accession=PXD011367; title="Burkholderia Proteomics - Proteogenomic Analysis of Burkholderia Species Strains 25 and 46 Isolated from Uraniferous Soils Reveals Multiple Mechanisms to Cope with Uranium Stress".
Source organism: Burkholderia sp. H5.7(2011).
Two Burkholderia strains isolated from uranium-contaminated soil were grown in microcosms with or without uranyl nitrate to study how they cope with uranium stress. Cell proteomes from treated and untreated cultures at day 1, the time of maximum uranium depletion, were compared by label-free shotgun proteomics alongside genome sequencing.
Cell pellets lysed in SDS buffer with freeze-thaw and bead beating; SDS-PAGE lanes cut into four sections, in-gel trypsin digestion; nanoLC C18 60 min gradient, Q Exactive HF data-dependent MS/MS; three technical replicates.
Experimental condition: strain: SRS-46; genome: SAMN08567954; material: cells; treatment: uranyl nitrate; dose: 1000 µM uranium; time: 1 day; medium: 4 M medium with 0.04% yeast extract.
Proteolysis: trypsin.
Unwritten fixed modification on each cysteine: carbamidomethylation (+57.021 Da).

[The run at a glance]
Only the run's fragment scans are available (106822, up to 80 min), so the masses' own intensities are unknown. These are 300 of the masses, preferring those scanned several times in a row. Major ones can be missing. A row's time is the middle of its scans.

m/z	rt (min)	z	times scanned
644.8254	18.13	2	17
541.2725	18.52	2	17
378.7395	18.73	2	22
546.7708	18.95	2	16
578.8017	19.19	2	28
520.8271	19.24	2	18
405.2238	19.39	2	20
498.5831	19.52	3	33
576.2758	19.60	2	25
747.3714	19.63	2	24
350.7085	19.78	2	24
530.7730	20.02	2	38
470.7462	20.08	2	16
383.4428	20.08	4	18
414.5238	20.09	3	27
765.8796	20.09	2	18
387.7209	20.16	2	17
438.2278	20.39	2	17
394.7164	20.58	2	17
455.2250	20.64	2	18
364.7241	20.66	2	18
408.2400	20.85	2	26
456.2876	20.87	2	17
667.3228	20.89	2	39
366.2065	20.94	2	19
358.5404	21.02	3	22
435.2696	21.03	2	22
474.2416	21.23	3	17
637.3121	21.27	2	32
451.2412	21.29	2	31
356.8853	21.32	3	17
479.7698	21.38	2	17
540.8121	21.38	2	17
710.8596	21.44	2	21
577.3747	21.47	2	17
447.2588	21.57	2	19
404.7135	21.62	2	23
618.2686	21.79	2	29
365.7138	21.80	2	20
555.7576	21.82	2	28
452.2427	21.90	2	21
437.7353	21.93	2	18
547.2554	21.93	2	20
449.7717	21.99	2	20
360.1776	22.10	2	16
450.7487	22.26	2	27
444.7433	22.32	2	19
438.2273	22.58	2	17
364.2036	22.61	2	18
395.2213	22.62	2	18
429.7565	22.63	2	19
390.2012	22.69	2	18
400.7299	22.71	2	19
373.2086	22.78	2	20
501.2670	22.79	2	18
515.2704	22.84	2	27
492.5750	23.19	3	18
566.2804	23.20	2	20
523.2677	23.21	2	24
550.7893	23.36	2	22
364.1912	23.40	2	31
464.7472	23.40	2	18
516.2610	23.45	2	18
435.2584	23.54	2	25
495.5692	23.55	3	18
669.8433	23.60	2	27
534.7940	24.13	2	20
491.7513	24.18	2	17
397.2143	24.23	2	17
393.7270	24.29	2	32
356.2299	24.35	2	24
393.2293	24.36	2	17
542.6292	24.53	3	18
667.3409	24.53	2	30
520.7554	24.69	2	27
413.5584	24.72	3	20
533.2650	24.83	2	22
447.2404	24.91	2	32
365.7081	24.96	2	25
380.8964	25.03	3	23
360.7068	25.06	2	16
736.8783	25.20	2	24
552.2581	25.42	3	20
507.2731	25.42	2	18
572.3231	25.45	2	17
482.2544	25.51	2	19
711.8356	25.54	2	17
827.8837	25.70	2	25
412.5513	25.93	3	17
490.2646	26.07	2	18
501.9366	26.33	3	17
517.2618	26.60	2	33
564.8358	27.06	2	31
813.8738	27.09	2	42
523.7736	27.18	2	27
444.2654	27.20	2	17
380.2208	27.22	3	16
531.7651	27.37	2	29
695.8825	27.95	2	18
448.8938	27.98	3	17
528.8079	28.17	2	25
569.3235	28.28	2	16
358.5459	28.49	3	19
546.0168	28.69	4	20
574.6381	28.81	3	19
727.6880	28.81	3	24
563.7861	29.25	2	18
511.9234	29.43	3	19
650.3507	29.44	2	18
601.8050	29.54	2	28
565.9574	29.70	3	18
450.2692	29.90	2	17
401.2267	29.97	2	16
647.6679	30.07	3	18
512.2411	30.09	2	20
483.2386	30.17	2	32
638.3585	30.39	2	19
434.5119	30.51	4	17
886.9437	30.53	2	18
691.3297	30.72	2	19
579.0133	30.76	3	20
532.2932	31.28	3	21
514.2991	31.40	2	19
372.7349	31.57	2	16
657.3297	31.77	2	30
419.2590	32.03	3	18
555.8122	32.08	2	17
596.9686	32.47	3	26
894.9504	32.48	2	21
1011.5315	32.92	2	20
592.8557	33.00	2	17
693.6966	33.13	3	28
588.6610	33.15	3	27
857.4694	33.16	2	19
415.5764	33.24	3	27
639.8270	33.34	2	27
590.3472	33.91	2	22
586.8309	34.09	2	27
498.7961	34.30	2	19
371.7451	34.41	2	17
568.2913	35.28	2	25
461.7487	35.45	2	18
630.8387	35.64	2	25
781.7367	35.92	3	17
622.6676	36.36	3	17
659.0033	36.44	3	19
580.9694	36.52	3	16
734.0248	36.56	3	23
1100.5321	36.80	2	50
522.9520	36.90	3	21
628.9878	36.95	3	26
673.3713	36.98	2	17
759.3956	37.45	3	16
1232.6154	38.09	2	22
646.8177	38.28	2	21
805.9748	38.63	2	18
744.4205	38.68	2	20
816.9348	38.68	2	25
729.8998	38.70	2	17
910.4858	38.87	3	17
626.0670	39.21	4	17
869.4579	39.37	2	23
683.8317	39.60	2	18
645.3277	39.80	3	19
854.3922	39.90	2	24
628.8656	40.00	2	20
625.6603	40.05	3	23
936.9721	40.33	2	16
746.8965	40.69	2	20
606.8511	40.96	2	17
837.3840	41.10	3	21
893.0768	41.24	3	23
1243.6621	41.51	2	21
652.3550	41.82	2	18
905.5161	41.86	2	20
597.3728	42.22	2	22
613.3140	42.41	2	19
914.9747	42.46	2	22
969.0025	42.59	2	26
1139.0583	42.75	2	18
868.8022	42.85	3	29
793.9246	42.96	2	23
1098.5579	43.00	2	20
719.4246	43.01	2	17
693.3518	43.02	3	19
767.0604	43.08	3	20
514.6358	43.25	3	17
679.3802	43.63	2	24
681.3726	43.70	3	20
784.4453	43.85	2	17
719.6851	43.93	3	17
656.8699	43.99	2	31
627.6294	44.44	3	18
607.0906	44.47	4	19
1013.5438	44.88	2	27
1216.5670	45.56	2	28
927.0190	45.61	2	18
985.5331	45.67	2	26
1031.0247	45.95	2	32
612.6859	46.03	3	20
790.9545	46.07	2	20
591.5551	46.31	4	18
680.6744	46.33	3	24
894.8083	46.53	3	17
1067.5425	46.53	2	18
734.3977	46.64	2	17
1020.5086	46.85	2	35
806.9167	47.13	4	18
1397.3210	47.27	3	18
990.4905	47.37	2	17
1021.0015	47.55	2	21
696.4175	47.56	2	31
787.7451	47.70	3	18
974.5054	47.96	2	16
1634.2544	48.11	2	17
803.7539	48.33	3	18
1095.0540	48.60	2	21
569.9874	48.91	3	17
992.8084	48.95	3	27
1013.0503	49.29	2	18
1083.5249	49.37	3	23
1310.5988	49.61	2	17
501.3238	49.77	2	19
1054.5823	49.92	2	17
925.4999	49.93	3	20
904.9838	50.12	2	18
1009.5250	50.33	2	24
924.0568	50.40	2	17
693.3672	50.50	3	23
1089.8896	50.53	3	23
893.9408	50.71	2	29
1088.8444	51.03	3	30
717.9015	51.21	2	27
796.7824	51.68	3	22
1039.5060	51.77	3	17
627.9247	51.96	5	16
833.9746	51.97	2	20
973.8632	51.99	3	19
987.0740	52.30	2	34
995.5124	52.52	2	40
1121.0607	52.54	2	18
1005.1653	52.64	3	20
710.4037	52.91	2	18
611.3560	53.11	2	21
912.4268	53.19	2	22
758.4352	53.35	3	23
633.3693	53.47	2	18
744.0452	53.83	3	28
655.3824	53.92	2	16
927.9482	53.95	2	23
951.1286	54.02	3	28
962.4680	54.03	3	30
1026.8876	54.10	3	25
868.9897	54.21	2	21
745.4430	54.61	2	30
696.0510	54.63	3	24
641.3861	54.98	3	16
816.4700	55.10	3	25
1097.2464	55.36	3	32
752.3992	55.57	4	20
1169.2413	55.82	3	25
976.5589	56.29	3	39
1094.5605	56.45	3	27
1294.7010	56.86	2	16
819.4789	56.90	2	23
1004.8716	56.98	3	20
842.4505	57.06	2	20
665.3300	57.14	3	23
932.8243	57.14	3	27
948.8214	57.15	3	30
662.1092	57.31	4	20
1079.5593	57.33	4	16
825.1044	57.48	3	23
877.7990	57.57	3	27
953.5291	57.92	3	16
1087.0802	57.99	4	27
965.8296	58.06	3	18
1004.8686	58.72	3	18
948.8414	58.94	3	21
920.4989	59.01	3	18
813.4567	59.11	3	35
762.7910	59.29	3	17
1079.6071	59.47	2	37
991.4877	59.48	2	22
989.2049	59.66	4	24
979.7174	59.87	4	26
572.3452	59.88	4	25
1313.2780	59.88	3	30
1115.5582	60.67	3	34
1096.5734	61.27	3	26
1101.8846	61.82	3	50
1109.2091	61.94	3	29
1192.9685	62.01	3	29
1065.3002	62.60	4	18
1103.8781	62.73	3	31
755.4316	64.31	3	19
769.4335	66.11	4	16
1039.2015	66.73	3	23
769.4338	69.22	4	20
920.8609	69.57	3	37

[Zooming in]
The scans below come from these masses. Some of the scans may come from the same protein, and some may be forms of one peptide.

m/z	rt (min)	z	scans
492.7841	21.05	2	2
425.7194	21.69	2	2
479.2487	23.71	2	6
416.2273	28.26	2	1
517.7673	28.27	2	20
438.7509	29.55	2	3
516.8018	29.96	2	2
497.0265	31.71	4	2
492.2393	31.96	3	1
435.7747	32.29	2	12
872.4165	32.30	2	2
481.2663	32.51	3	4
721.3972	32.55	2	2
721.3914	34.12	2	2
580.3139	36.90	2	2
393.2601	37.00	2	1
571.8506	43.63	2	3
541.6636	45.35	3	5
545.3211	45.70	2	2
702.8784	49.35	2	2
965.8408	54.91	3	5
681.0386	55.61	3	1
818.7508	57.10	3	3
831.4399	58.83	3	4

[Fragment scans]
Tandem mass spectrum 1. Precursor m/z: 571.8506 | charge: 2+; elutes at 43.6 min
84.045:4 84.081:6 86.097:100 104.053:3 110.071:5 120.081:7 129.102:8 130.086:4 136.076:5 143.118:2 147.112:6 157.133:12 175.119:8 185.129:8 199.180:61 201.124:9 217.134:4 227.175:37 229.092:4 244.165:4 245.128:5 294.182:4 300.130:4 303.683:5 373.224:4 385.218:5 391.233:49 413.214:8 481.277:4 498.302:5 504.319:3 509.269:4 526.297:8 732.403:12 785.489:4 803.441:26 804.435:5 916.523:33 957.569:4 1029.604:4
Fragment ions: y1 at 147.112, y2 at 294.182, y3 at 391.233, y4 at 504.319, y6 at 732.403, y7 at 803.441, y8 at 916.523, y9 at 1029.604, b2 at 227.175, y1-H2O at 129.102, y1-NH3 at 130.086, y3-H2O at 373.224, a2 at 199.180, int. LA-CO at 157.133, int. LA at 185.129, int. PF-CO at 217.134, int. NN at 229.092, int. PF at 245.128, int. ANN at 300.130, int. LANN at 413.214, imm(K-NH3) at 84.081, imm(L/I) at 86.097, imm(F) at 120.081
Peptide: LLLANNIPFK
Certainty: secure
Also possible: nothing close

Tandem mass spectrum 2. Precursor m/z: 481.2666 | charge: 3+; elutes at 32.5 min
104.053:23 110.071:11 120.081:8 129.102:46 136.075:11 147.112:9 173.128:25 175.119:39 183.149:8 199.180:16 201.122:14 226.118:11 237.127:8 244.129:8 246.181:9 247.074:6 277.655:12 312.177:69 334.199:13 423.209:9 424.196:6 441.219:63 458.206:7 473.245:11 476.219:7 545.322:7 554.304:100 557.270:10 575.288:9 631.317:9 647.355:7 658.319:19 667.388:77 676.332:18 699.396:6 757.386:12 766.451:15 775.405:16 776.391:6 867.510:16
Fragment ions: y1 at 175.119, y2 at 312.177, y3 at 441.219, y4 at 554.304, y4^2+ at 277.655, y5 at 667.388, y5^2+ at 334.199, y6 at 766.451, y7 at 867.510, b2 at 247.074, b4 at 476.219, b5 at 575.288, b6 at 676.332, b7 at 775.405, y3-H2O at 423.209, y3-NH3 at 424.196, y11-NH3^2+ at 647.355, b4-H2O at 458.206, b5-H2O at 557.270, b6-H2O at 658.319, b7-H2O at 757.386, int. TV-CO at 173.128, int. TV at 201.122, int. DK at 244.129, imm(M) at 104.053, imm(H) at 110.071
Peptide: MDKTVTVLIEHR
Certainty: secure
Also possible: nothing close

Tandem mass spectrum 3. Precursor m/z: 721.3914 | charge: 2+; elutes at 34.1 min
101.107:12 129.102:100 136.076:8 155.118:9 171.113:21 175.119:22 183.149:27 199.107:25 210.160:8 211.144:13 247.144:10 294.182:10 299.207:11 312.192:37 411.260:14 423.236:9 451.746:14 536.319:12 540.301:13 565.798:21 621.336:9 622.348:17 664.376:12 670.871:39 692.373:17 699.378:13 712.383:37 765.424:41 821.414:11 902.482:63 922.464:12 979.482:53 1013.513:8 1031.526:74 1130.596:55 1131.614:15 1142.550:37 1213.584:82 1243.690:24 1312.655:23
Fragment ions: y1 at 175.119, y3 at 423.236, y4 at 536.319, y5 at 664.376, y6 at 765.424, y7 at 902.482, y7^2+ at 451.746, y8 at 1031.526, y9 at 1130.596, y9^2+ at 565.798, y10 at 1243.690, y10^2+ at 622.348, y11^2+ at 670.871, b2 at 199.107, b3 at 312.192, b4 at 411.260, b5 at 540.301, y8-H2O at 1013.513, b3-H2O at 294.182, a2 at 171.113, precursor-H2O^2+ at 712.383, int. PI-CO at 183.149, int. PI at 211.144
Peptide: TPIVEHTQLFTR
Certainty: secure
Also possible: nothing close
Looks chimeric with: KVAYGTEAGLFER, charge 2, m/z 720.88; its peaks: b3 at 299.207, y5 at 621.336, y6 at 692.373, y7 at 821.414, y8 at 922.464, y9 at 979.482, y10 at 1142.550, y11 at 1213.584, y12 at 1312.655

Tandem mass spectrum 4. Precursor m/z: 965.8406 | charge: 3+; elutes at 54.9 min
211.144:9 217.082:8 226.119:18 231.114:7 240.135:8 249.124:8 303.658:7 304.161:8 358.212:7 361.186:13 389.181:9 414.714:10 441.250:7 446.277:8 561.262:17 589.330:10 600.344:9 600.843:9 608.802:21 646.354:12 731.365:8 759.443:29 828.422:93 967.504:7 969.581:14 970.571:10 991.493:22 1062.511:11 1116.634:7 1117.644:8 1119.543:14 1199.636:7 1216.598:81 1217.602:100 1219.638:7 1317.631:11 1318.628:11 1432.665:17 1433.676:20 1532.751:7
Fragment ions: y2 at 304.161, y5 at 561.262, y7 at 731.365, y8 at 828.422, y8^2+ at 414.714, y9 at 991.493, y10 at 1062.511, y11 at 1119.543, y12 at 1216.598, y12^2+ at 608.802, y13 at 1317.631, y14 at 1432.665, b5 at 589.330, b6 at 646.354, b7 at 759.443, b9 at 969.581, b10 at 1116.634, b11-H2O^2+ at 600.344, b11-NH3^2+ at 600.843, int. LP at 211.144, int. DT at 217.082, int. PGA at 226.119, int. FT-H2O at 231.114, int. FT at 249.124, int. PIF at 358.212, int. PGAY at 389.181, int. KFGL at 446.277, b10 M+1 at 1117.644, y12 M+1 at 1217.602, y13 M+1 at 1318.628, y14 M+1 at 1433.676
Peptide: LAEKFGLPIFTFVDTPGAYPGIGAEER
Certainty: secure
Also possible: nothing close

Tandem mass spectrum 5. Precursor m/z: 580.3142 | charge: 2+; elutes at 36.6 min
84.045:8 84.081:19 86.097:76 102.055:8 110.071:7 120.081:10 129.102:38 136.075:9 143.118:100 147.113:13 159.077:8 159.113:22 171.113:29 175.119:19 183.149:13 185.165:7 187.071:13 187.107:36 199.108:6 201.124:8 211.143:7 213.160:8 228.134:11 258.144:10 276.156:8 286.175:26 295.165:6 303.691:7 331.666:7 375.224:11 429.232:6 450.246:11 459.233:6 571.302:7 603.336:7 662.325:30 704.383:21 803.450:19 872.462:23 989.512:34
Fragment ions: y1 at 147.113, y2 at 276.156, y3 at 375.224, y5 at 603.336, y6 at 704.383, y7 at 803.450, y9 at 989.512, b2 at 171.113, b3 at 228.134, y1-H2O at 129.102, y2-H2O at 258.144, a2 at 143.118, int. GE-CO at 159.077, int. IV-CO at 185.165, int. GE at 187.071, int. VT at 201.124, int. IV at 213.160, int. VTDI at 429.232, imm(E-H2O) at 84.045, imm(K-NH3) at 84.081, imm(L/I) at 86.097, imm(E) at 102.055
Peptide: GIGEVTDIVEK
Certainty: secure
Also possible: nothing close

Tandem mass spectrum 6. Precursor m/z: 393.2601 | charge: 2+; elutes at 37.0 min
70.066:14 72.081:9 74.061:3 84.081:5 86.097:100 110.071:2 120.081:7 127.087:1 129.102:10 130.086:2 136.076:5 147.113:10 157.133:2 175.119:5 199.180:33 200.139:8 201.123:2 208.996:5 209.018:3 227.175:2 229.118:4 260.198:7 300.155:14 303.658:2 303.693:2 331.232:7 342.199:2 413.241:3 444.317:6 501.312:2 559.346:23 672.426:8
Fragment ions: y1 at 147.113, y2 at 260.198, y4 at 444.317, y5 at 559.346, y6 at 672.426, b2 at 227.175, b3 at 342.199, b4 at 413.241, y1-H2O at 129.102, y1-NH3 at 130.086, a2 at 199.180, int. LD-CO at 201.123, int. LD at 229.118, int. LDA at 300.155, imm(K-NH3) at 84.081, imm(L/I) at 86.097
Peptide: LLDALLK
Certainty: uncertain
Also possible: LIDAILK - uncertain

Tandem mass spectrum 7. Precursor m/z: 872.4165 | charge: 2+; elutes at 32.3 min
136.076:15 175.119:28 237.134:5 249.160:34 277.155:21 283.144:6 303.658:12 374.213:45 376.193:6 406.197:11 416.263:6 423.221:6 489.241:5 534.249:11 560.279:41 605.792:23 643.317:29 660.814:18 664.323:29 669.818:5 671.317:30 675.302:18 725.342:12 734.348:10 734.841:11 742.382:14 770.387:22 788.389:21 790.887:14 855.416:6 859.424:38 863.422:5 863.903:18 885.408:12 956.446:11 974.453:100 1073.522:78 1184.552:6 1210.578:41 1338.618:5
Fragment ions: y1 at 175.119, y3 at 374.213, y4 at 489.241, y5 at 560.279, y6 at 675.302, y7 at 788.389, y8 at 859.424, y9 at 974.453, y10 at 1073.522, y11 at 1210.578, y11^2+ at 605.792, y12^2+ at 669.818, y13^2+ at 734.348, y14^2+ at 790.887, b2 at 277.155, b3 at 406.197, b4 at 534.249, b5 at 671.317, b6 at 770.387, b7 at 885.408, b8 at 956.446, b10 at 1184.552, y12-H2O^2+ at 660.814, y13-H2O^2+ at 725.342, a2 at 249.160, a5 at 643.317, precursor-H2O^2+ at 863.422, precursor-NH3^2+ at 863.903, int. HV at 237.134, imm(Y) at 136.076
Peptide: YLEQHVDALDADAQR
Certainty: secure
Also possible: nothing close

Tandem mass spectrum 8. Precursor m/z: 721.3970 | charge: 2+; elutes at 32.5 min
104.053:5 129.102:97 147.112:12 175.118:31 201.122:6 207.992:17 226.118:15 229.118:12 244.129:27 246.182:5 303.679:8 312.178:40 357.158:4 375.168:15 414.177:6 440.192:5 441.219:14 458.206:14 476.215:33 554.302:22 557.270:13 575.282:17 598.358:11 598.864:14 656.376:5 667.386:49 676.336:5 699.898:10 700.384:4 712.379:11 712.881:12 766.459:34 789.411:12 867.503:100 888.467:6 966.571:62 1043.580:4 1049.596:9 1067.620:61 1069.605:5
The same neutral mass as scan 2, at another charge and at about the same time. Shared peaks include that scan's b6, y1, y2, y3, y4, y5, y6 and y7.
Fragment ions: y1 at 175.118, y2 at 312.178, y3 at 441.219, y4 at 554.302, y5 at 667.386, y6 at 766.459, y7 at 867.503, y8 at 966.571, y9 at 1067.620, y10^2+ at 598.358, b3 at 375.168, b4 at 476.215, b5 at 575.282, b6 at 676.336, b3-H2O at 357.158, b4-H2O at 458.206, b5-H2O at 557.270, precursor-NH3^2+ at 712.881, int. TV at 201.122, int. DK at 244.129, imm(M) at 104.053, y10^2+ M+1 at 598.864
Peptide: MDKTVTVLIEHR
Certainty: secure
Also possible: nothing close

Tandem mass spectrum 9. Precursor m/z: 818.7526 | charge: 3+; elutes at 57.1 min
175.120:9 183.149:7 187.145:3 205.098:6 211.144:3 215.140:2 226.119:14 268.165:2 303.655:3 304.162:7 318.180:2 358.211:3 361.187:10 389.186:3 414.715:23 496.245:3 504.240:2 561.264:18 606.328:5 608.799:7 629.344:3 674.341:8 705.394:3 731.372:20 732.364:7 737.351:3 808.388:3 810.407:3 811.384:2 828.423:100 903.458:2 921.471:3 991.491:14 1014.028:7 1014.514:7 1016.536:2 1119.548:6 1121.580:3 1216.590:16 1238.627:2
Against scan 4, the neutral mass is about 441.26 Da lighter. The peaks in common include scan 4's y5, y7, y8, y8^2+, y9, y11, y12 and y12^2+. Shifted by that mass: scan 4's b7 to 318.180 (b3 here).
Fragment ions: y1 at 175.120, y2 at 304.162, y4 at 504.240, y5 at 561.264, y6 at 674.341, y7 at 731.372, y8 at 828.423, y8^2+ at 414.715, y9 at 991.491, y9^2+ at 496.245, y11 at 1119.548, y12 at 1216.590, y12^2+ at 608.799, b2 at 205.098, b3 at 318.180, b11 at 1238.627, y8-H2O at 810.407, y8-NH3 at 811.384, int. LP-CO at 183.149, int. LP at 211.144, int. PGA at 226.119, int. GLP at 268.165, int. PIF at 358.211, int. PIFTF at 606.328, int. PIFTFV at 705.394
Peptide: FGLPIFTFVDTPGAYPGIGAEER
Certainty: secure
Also possible: nothing close

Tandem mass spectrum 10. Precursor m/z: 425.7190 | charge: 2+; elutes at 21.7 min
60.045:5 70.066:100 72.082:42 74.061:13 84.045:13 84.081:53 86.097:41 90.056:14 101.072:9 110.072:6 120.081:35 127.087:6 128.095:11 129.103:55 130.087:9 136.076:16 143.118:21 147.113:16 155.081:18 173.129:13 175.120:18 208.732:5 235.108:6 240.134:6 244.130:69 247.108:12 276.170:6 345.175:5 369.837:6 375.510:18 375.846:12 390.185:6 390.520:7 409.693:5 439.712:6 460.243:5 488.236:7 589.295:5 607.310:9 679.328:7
Fragment ions: y1 at 90.056, y3 at 244.130, y4 at 345.175, b2 at 276.170, b5 at 607.310, b5-H2O at 589.295, int. KETT at 460.243, imm(P) at 70.066, imm(T) at 74.061, imm(E-H2O) at 84.045, imm(K-NH3) at 84.081, imm(F) at 120.081
Peptide: FKETTPGA
Certainty: secure
Also possible: nothing close

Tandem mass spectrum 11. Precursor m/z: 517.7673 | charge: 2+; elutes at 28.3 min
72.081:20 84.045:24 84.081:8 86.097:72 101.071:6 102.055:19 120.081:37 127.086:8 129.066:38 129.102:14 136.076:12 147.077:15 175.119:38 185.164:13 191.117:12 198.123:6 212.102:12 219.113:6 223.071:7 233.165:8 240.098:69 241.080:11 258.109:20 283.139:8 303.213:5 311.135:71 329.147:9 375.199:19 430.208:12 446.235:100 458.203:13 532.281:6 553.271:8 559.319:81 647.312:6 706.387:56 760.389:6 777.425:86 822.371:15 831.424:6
Fragment ions: y1 at 175.119, y3 at 375.199, y4 at 446.235, y5 at 559.319, y6 at 706.387, y7 at 777.425, b2 at 258.109, b3 at 329.147, b2-H2O at 240.098, b2-NH3 at 241.080, b3-H2O at 311.135, b4-H2O at 458.203, a1 at 102.055, int. AF-CO at 191.117, int. AF at 219.113, imm(E-H2O) at 84.045, imm(L/I) at 86.097, imm(Q) at 101.071, imm(F) at 120.081
Peptide: EQAFIAAER
Certainty: secure
Also possible: nothing close

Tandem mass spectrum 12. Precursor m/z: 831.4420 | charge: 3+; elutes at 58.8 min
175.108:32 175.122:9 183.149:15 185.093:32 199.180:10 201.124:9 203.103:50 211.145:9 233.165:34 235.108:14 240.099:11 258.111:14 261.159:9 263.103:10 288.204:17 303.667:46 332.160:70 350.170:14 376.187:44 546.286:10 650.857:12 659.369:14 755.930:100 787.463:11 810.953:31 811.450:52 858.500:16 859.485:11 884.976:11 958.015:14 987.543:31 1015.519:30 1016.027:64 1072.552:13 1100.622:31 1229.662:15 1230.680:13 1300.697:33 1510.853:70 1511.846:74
Fragment ions: y1 at 175.122, y2 at 288.204, y4 at 546.286, y5 at 659.369, y6 at 787.463, y7 at 858.500, y8 at 987.543, y9 at 1100.622, y10 at 1229.662, y11 at 1300.697, y11^2+ at 650.857, y13 at 1510.853, y13^2+ at 755.930, y16^2+ at 958.015, y17^2+ at 1015.519, b2 at 203.103, b3 at 350.170, y14-H2O^2+ at 810.953, y14-NH3^2+ at 811.450, b2-H2O at 185.093, b3-H2O at 332.160, a2 at 175.108, int. PI-CO at 183.149, int. PI at 211.145, int. FL-CO at 233.165, int. DF-CO at 235.108, int. FL at 261.159, int. DF at 263.103, int. FLD at 376.187, y17^2+ M+1 at 1016.027, y13 M+1 at 1511.846
Peptide: TTFLDFEQPIAELEAKIEELR
Certainty: secure
Also possible: nothing close

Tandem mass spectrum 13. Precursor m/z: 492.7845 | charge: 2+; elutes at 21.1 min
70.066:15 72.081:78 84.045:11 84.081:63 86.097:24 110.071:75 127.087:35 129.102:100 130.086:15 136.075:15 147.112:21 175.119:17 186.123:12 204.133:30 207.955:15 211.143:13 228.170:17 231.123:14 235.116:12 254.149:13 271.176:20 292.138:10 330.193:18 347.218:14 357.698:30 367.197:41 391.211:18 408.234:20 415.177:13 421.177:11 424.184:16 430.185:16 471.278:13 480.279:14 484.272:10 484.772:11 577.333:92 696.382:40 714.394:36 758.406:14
Fragment ions: y1 at 147.112, y2 at 204.133, y3 at 367.197, y4 at 480.279, y5 at 577.333, y6 at 714.394, y6^2+ at 357.698, b2 at 271.176, b3 at 408.234, y1-H2O at 129.102, y1-NH3 at 130.086, y2-H2O at 186.123, b2-NH3 at 254.149, b3-NH3 at 391.211, precursor-NH3^2+ at 484.272, int. PI at 211.143, int. HP at 235.116, imm(P) at 70.066, imm(V) at 72.081, imm(K-NH3) at 84.081, imm(L/I) at 86.097, imm(H) at 110.071, imm(Y) at 136.075, precursor-NH3^2+ M+1 at 484.772
Peptide: VK(+43.01)HPIYGK
Certainty: uncertain
Also possible: (+43.01)-VKHPIYGK - outside chance

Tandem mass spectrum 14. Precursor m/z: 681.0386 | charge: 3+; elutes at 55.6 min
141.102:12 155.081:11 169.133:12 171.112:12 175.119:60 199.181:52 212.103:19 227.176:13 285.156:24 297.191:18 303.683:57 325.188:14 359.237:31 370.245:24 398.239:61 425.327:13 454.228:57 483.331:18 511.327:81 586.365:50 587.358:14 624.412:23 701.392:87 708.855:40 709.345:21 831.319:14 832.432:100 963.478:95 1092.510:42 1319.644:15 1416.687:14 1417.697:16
Fragment ions: y1 at 175.119, y3 at 359.237, y5 at 586.365, y6 at 701.392, y7 at 832.432, y8 at 963.478, y9 at 1092.510, y12 at 1319.644, y13 at 1416.687, y13^2+ at 708.855, b2 at 227.176, b6 at 511.327, b7 at 624.412, a2 at 199.181, a6 at 483.331, int. PG at 155.081, int. IG at 171.112, int. PGG at 212.103, int. GAGV at 285.156, int. IPGG at 325.188, int. PGGLE at 454.228, y13 M+1 at 1417.697
Peptide: IIGAGVIPGGLEMMDNLAIR with an M+1 precursor
Certainty: secure
Also possible: nothing close

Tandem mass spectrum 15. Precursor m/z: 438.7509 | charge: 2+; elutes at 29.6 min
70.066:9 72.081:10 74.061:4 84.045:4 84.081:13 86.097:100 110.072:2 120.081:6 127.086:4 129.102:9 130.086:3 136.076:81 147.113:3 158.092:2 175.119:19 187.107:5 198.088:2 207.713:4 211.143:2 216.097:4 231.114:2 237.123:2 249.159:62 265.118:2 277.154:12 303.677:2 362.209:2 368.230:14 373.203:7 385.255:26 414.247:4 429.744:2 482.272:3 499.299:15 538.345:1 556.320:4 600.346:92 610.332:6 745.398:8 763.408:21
Fragment ions: y1 at 175.119, y3 at 385.255, y4 at 499.299, y5 at 600.346, y6 at 763.408, b2 at 277.154, y1-NH3 at 158.092, y3-NH3 at 368.230, y4-NH3 at 482.272, y6-H2O at 745.398, y6-H2O^2+ at 373.203, a2 at 249.159, precursor-H2O^2+ at 429.744, int. TN-H2O at 198.088, int. PL at 211.143, int. TN at 216.097, int. YT-CO at 237.123, int. YT at 265.118, imm(P) at 70.066, imm(T) at 74.061, imm(L/I) at 86.097, imm(Y) at 136.076
Peptide: LYTNPLR
Certainty: secure
Also possible: nothing close

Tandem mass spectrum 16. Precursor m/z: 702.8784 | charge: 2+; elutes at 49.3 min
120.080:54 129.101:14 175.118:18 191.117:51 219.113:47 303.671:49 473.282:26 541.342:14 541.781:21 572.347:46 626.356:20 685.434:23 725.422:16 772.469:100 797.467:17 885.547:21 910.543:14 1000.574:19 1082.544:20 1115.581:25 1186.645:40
Fragment ions: y1 at 175.118, y5 at 473.282, y6 at 572.347, y7 at 685.434, y8 at 772.469, y9 at 885.547, y10 at 1000.574, y12 at 1186.645, b2 at 219.113, a2 at 191.117, imm(F) at 120.080
Peptide: AFADDLSIVGGLAR
Certainty: secure
Also possible: nothing close

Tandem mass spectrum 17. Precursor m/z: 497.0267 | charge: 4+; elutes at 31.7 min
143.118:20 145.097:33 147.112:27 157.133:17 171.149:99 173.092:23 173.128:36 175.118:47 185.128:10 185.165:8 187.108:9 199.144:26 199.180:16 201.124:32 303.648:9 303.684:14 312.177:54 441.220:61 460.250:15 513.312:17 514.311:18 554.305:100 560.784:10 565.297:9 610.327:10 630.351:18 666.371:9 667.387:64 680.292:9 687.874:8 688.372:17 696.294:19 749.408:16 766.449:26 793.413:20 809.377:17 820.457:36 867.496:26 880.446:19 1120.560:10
Relative to scan 8, the neutral mass is about 543.30 Da heavier. Shared peaks include scan 8's y1, y2, y3, y4, y5, y6 and y7.
Fragment ions: y1 at 175.118, y2 at 312.177, y3 at 441.220, y4 at 554.305, y5 at 667.387, y6 at 766.449, y7 at 867.496, b2 at 199.144, b11^2+ at 610.327, a2 at 171.149, int. TV-CO at 173.128, int. VS at 187.108, int. TV at 201.124
Peptide: VVSNKM(+15.99)DKTVTVLIEHR
Certainty: secure
Also possible: nothing close

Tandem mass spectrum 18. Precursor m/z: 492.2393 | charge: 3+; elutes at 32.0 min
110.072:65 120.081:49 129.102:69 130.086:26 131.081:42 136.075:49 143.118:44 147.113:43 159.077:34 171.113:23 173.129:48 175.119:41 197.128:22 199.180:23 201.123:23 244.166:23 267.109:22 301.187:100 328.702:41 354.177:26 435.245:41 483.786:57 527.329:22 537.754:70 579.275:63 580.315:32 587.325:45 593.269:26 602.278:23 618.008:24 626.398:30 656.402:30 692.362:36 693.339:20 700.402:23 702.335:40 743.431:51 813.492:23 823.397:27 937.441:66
Fragment ions: y1 at 147.113, y2 at 244.166, y3 at 301.187, y5 at 579.275, y6 at 692.362, y7 at 823.397, y8 at 937.441, y9^2+ at 537.754, y10^2+ at 602.278, y12^2+ at 702.335, b2 at 159.077, y1-H2O at 129.102, y1-NH3 at 130.086, y10-H2O^2+ at 593.269, a2 at 131.081, int. SI-CO at 173.129, int. SI at 201.123, int. EH at 267.109, imm(H) at 110.072, imm(Y) at 136.075
Peptide: ASIEHNMLYDGPK
Certainty: secure
Also possible: nothing close

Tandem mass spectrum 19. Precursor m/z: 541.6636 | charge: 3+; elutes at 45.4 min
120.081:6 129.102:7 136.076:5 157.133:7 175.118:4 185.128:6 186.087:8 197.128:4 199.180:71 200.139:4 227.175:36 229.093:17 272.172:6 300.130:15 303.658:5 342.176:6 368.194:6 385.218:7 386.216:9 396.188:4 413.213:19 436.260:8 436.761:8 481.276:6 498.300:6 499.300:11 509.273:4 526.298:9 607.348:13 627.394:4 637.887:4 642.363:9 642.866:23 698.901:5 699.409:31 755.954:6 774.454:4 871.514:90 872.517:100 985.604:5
Against scan 1, the neutral mass is about 480.28 Da heavier. Shared peaks include that scan's b2. Moved by the same mass: that scan's y1 to 627.394 (y5 here), y2 to 774.454 (y6 here), y3 to 871.514 (y7 here).
Fragment ions: y1 at 175.118, y2 at 272.172, y3 at 386.216, y4 at 499.300, y5 at 627.394, y6 at 774.454, y7 at 871.514, y7^2+ at 436.260, y11^2+ at 642.363, y12^2+ at 698.901, b2 at 227.175, a2 at 199.180, int. LA-CO at 157.133, int. LA at 185.128, int. AN at 186.087, int. NN at 229.093, int. ANN at 300.130, int. NNI at 342.176, int. LANN at 413.213, imm(F) at 120.081, y7^2+ M+1 at 436.761, y7 M+1 at 872.517
Peptide: LLLANNIPFKINPR
Certainty: secure
Also possible: nothing close

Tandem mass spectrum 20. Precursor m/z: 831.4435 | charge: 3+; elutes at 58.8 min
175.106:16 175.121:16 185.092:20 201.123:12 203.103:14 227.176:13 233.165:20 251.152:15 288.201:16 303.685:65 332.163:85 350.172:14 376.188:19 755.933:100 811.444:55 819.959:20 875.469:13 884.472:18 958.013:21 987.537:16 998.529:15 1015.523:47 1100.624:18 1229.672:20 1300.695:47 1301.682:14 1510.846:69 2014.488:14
Same precursor as scan 12 and at about the same time. Recurring here: scan 12's y8, y9, y10, y11, y13, y13^2+, y16^2+ and y17^2+.
Fragment ions: y1 at 175.121, y2 at 288.201, y8 at 987.537, y9 at 1100.624, y10 at 1229.672, y11 at 1300.695, y13 at 1510.846, y13^2+ at 755.933, y14^2+ at 819.959, y15^2+ at 884.472, y16^2+ at 958.013, y17^2+ at 1015.523, b2 at 203.103, b3 at 350.172, y14-NH3^2+ at 811.444, y15-H2O^2+ at 875.469, b2-H2O at 185.092, b3-H2O at 332.163, a2 at 175.106, int. FLD at 376.188
Peptide: TTFLDFEQPIAELEAKIEELR
Certainty: probable
Also possible: nothing close

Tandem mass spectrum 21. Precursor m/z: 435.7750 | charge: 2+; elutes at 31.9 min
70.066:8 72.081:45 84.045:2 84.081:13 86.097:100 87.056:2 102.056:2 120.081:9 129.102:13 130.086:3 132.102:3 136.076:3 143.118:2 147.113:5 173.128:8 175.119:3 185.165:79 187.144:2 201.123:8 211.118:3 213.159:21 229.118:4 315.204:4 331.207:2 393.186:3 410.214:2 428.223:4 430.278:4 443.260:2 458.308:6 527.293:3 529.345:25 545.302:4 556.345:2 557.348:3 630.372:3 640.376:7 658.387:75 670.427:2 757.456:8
Fragment ions: y1 at 132.102, y4 at 458.308, y5 at 529.345, y6 at 658.387, y7 at 757.456, b2 at 213.159, b6 at 640.376, a2 at 185.165, int. VE-CO at 201.123, int. VE at 229.118, int. EAAR at 428.223, imm(V) at 72.081, imm(E-H2O) at 84.045, imm(L/I) at 86.097, imm(E) at 102.056
Peptide: LVEAARVI
Certainty: secure
Also possible: nothing close

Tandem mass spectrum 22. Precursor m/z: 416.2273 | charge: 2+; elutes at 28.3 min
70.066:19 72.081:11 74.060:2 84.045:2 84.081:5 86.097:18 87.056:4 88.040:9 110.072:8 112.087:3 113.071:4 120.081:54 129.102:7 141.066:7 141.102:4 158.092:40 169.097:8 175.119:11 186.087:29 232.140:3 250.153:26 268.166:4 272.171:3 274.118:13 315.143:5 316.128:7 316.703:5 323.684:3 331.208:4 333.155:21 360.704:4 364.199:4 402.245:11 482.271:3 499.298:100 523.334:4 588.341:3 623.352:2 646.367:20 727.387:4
Fragment ions: y1 at 175.119, y2 at 232.140, y3 at 331.208, y4 at 402.245, y5 at 499.298, y5^2+ at 250.153, y6 at 646.367, y6^2+ at 323.684, b2 at 186.087, b3 at 333.155, y5-NH3 at 482.271, b3-H2O at 315.143, b3-NH3 at 316.128, a1 at 87.056, a2 at 158.092, int. PA-CO at 141.102, int. PA at 169.097, int. PAV at 268.166, imm(P) at 70.066, imm(V) at 72.081, imm(R-NH3) at 112.087, imm(F) at 120.081
Peptide: NAFPAVGR
Certainty: secure
Also possible: nothing close

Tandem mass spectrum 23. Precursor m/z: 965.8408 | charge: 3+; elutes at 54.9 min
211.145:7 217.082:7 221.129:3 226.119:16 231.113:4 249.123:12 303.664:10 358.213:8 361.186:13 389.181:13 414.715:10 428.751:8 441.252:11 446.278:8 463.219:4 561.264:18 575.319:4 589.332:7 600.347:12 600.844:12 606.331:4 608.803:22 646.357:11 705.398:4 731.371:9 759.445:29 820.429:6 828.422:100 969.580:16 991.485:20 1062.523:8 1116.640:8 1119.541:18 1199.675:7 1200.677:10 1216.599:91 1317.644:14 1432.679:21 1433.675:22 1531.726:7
The same precursor as scan 4 and at about the same time. Shared peaks include that scan's y8^2+, y9, y10, y11, y12, y12^2+, y13 and y14.
Fragment ions: y5 at 561.264, y7 at 731.371, y8 at 828.422, y8^2+ at 414.715, y9 at 991.485, y10 at 1062.523, y11 at 1119.541, y12 at 1216.599, y12^2+ at 608.803, y13 at 1317.644, y14 at 1432.679, b5 at 589.332, b6 at 646.357, b7 at 759.445, b8^2+ at 428.751, b9 at 969.580, b10 at 1116.640, b11-H2O at 1199.675, b11-NH3 at 1200.677, b11-H2O^2+ at 600.347, b11-NH3^2+ at 600.844, int. LP at 211.145, int. DT at 217.082, int. FT-CO at 221.129, int. PGA at 226.119, int. FT-H2O at 231.113, int. FT at 249.123, int. PIF at 358.213, int. PGAY at 389.181, int. KFGL at 446.278, int. TFVD at 463.219, int. PIFTF at 606.331, int. PIFTFV at 705.398, y14 M+1 at 1433.675
Peptide: LAEKFGLPIFTFVDTPGAYPGIGAEER
Certainty: secure
Also possible: nothing close

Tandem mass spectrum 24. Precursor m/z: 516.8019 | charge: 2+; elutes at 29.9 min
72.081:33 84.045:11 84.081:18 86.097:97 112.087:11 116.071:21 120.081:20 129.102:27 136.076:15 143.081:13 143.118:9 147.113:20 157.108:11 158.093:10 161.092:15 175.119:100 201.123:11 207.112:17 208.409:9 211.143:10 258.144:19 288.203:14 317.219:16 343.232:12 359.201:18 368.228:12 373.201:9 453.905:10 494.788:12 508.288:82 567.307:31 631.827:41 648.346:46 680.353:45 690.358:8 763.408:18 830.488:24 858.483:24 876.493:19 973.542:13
Fragment ions: y1 at 175.119, y2 at 288.203, y6 at 763.408, y7 at 876.493, b5 at 648.346, b6^2+ at 373.201, b7 at 858.483, y1-H2O at 157.108, y1-NH3 at 158.093, y3-NH3 at 368.228, a7 at 830.488, precursor-NH3^2+ at 508.288, int. PL at 211.143, imm(L/I) at 86.097, imm(R-NH3) at 112.087, imm(Y) at 136.076
Peptide: RLYTNPLR
Certainty: secure
Also possible: nothing close

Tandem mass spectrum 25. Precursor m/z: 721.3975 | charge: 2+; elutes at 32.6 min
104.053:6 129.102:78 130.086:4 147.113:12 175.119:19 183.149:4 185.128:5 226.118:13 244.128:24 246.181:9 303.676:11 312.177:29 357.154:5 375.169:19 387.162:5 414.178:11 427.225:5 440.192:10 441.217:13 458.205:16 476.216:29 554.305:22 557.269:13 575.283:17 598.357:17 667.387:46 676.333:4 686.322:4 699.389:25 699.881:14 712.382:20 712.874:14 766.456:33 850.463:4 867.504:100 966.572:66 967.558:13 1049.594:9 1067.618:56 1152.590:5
The same precursor as scan 8 and at about the same time. Recurring here: scan 8's y3, y4, y5, y6, y7, y8, y9 and y10^2+.
Fragment ions: y1 at 175.119, y2 at 312.177, y3 at 441.217, y4 at 554.305, y5 at 667.387, y6 at 766.456, y7 at 867.504, y8 at 966.572, y9 at 1067.618, y10^2+ at 598.357, b3 at 375.169, b4 at 476.216, b5 at 575.283, b6 at 676.333, b3-H2O at 357.154, b4-H2O at 458.205, b5-H2O at 557.269, precursor-H2O^2+ at 712.382, precursor-NH3^2+ at 712.874, int. DK at 244.128, imm(M) at 104.053
Peptide: MDKTVTVLIEHR
Certainty: secure
Also possible: nothing close

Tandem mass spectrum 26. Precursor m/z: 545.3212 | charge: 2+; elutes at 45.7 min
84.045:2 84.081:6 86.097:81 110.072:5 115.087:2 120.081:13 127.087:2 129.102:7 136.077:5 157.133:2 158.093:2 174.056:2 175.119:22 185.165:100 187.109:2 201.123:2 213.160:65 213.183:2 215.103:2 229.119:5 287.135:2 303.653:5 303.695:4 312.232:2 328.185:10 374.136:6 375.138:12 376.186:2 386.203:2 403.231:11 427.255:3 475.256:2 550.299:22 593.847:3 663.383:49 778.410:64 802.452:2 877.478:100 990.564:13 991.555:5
Fragment ions: y1 at 175.119, y3 at 403.231, y4 at 550.299, y5 at 663.383, y6 at 778.410, y7 at 877.478, y8 at 990.564, b2 at 213.160, b3 at 312.232, b4 at 427.255, y1-NH3 at 158.093, y2-NH3 at 287.135, y3-NH3 at 386.203, a2 at 185.165, int. VD-CO at 187.109, int. DL-CO at 201.123, int. VD at 215.103, int. DL at 229.119, int. LVD at 328.185, int. DLF at 376.186, int. VDLF at 475.256, imm(E-H2O) at 84.045, imm(L/I) at 86.097, imm(F) at 120.081
Peptide: VLVDLFVER
Certainty: secure
Also possible: nothing close

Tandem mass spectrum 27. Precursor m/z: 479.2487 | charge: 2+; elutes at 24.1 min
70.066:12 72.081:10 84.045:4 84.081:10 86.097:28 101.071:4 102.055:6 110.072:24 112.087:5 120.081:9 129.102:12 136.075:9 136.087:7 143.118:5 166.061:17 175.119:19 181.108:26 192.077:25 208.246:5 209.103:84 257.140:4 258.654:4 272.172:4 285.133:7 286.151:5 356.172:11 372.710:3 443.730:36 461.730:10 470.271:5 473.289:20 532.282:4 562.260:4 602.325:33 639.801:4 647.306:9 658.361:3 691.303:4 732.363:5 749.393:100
Fragment ions: y1 at 175.119, y5 at 602.325, y6 at 749.393, y7^2+ at 443.730, b2 at 209.103, b3 at 356.172, y2-NH3 at 286.151, y6-NH3 at 732.363, a2 at 181.108, int. HF-CO at 257.140, int. HF at 285.133, imm(E-H2O) at 84.045, imm(L/I) at 86.097, imm(Q) at 101.071, imm(E) at 102.055, imm(H) at 110.072, imm(R-NH3) at 112.087, imm(F) at 120.081
Peptide: AHFEGLQR
Certainty: secure
Also possible: nothing close

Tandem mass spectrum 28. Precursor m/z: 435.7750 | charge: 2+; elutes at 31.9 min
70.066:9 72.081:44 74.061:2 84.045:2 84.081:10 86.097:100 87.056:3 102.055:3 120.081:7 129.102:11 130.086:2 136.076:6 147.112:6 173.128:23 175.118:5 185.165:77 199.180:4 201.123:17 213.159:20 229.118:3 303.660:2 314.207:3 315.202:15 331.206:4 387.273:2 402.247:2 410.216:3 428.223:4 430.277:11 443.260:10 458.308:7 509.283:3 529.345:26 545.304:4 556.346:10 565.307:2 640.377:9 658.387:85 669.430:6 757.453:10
The same precursor as scan 21 and at about the same time. The peaks in common include that scan's b2, b6, y4, y5, y6 and y7.
Fragment ions: y3 at 387.273, y4 at 458.308, y5 at 529.345, y6 at 658.387, y7 at 757.453, b2 at 213.159, b6 at 640.377, a2 at 185.165, a3 at 314.207, int. VE at 229.118, int. EAAR at 428.223, imm(V) at 72.081, imm(E-H2O) at 84.045, imm(L/I) at 86.097, imm(E) at 102.055
Peptide: LVEAARVI
Certainty: secure
Also possible: nothing close
Looks chimeric with: SLILGAPAK, charge 2, m/z 435.28; its peaks: y1 at 147.112, b2 at 201.123, y3 at 315.202, y5 at 443.260, y6 at 556.346, y7 at 669.430

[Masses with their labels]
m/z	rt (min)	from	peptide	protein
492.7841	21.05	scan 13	VK(+43.01)HPIYGK (site uncertain)	rpsQ
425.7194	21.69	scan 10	FKETTPGA	accA
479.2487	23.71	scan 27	AHFEGLQR	hisS
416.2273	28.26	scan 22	NAFPAVGR	Glycolate oxidase subunit GlcD (A0AAE8NMN4)
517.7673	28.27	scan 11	EQAFIAAER	hisS
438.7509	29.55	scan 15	LYTNPLR	hisS
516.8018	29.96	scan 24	RLYTNPLR	hisS
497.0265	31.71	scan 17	VVSNKM(+15.99)DKTVTVLIEHR	rpsQ
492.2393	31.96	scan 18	ASIEHNMLYDGPK	hisS
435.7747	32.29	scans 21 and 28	LVEAARVI	rpsQ
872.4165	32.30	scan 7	YLEQHVDALDADAQR	a variant or close relative of hisS
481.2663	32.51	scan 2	MDKTVTVLIEHR	rpsQ
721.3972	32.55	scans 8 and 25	MDKTVTVLIEHR	rpsQ
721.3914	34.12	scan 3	TPIVEHTQLFTR	hisS
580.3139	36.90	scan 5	GIGEVTDIVEK	hisS
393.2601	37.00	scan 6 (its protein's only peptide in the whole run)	LLDALLK (I or L uncertain)	LysR family transcriptional regulator (A0A103ZJM9) (rests on one peptide)
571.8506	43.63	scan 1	LLLANNIPFK	hisS
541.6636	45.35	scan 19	LLLANNIPFKINPR	hisS
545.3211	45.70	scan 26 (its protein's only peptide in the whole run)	VLVDLFVER	apt (rests on one peptide)
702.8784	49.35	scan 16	AFADDLSIVGGLAR	accA
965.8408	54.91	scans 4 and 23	LAEKFGLPIFTFVDTPGAYPGIGAEER	accA
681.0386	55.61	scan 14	IIGAGVIPGGLEMMDNLAIR with an M+1 precursor	Glycolate oxidase subunit GlcD (A0AAE8NMN4)
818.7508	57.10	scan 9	FGLPIFTFVDTPGAYPGIGAEER	accA
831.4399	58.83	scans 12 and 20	TTFLDFEQPIAELEAKIEELR	accA

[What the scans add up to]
- Scans 1, 3, 5, 7, 11, 15, 18, 19, 24 and 27: 10 peptides of Histidine--tRNA ligase (hisS, A0AA89CDY4, Burkholderia cepacia) or of its close relatives.
- Scans 2, 8, 13, 17, 21, 25 and 28: 4 peptides of Small ribosomal subunit protein uS17 (rpsQ, A0A2S8IPS7, Burkholderia cepacia). These scans cover residues 17-41 and 83-90 of its 90 residues.
- Scans 4, 9, 10, 12, 16, 20 and 23: 5 peptides of Acetyl-coenzyme A carboxylase carboxyl transferase subunit alpha (accA, A0A095G3F6, Burkholderia cepacia). These scans cover residues 3-23, 91-104, 146-172 and 316-323 of its 323 residues.
- Scans 14 and 22: 2 peptides of Glycolate oxidase subunit GlcD (NCTC10661_07401, A0AAE8NMN4, Burkholderia cepacia). These scans cover residues 254-273 and 339-346 of its 499 residues.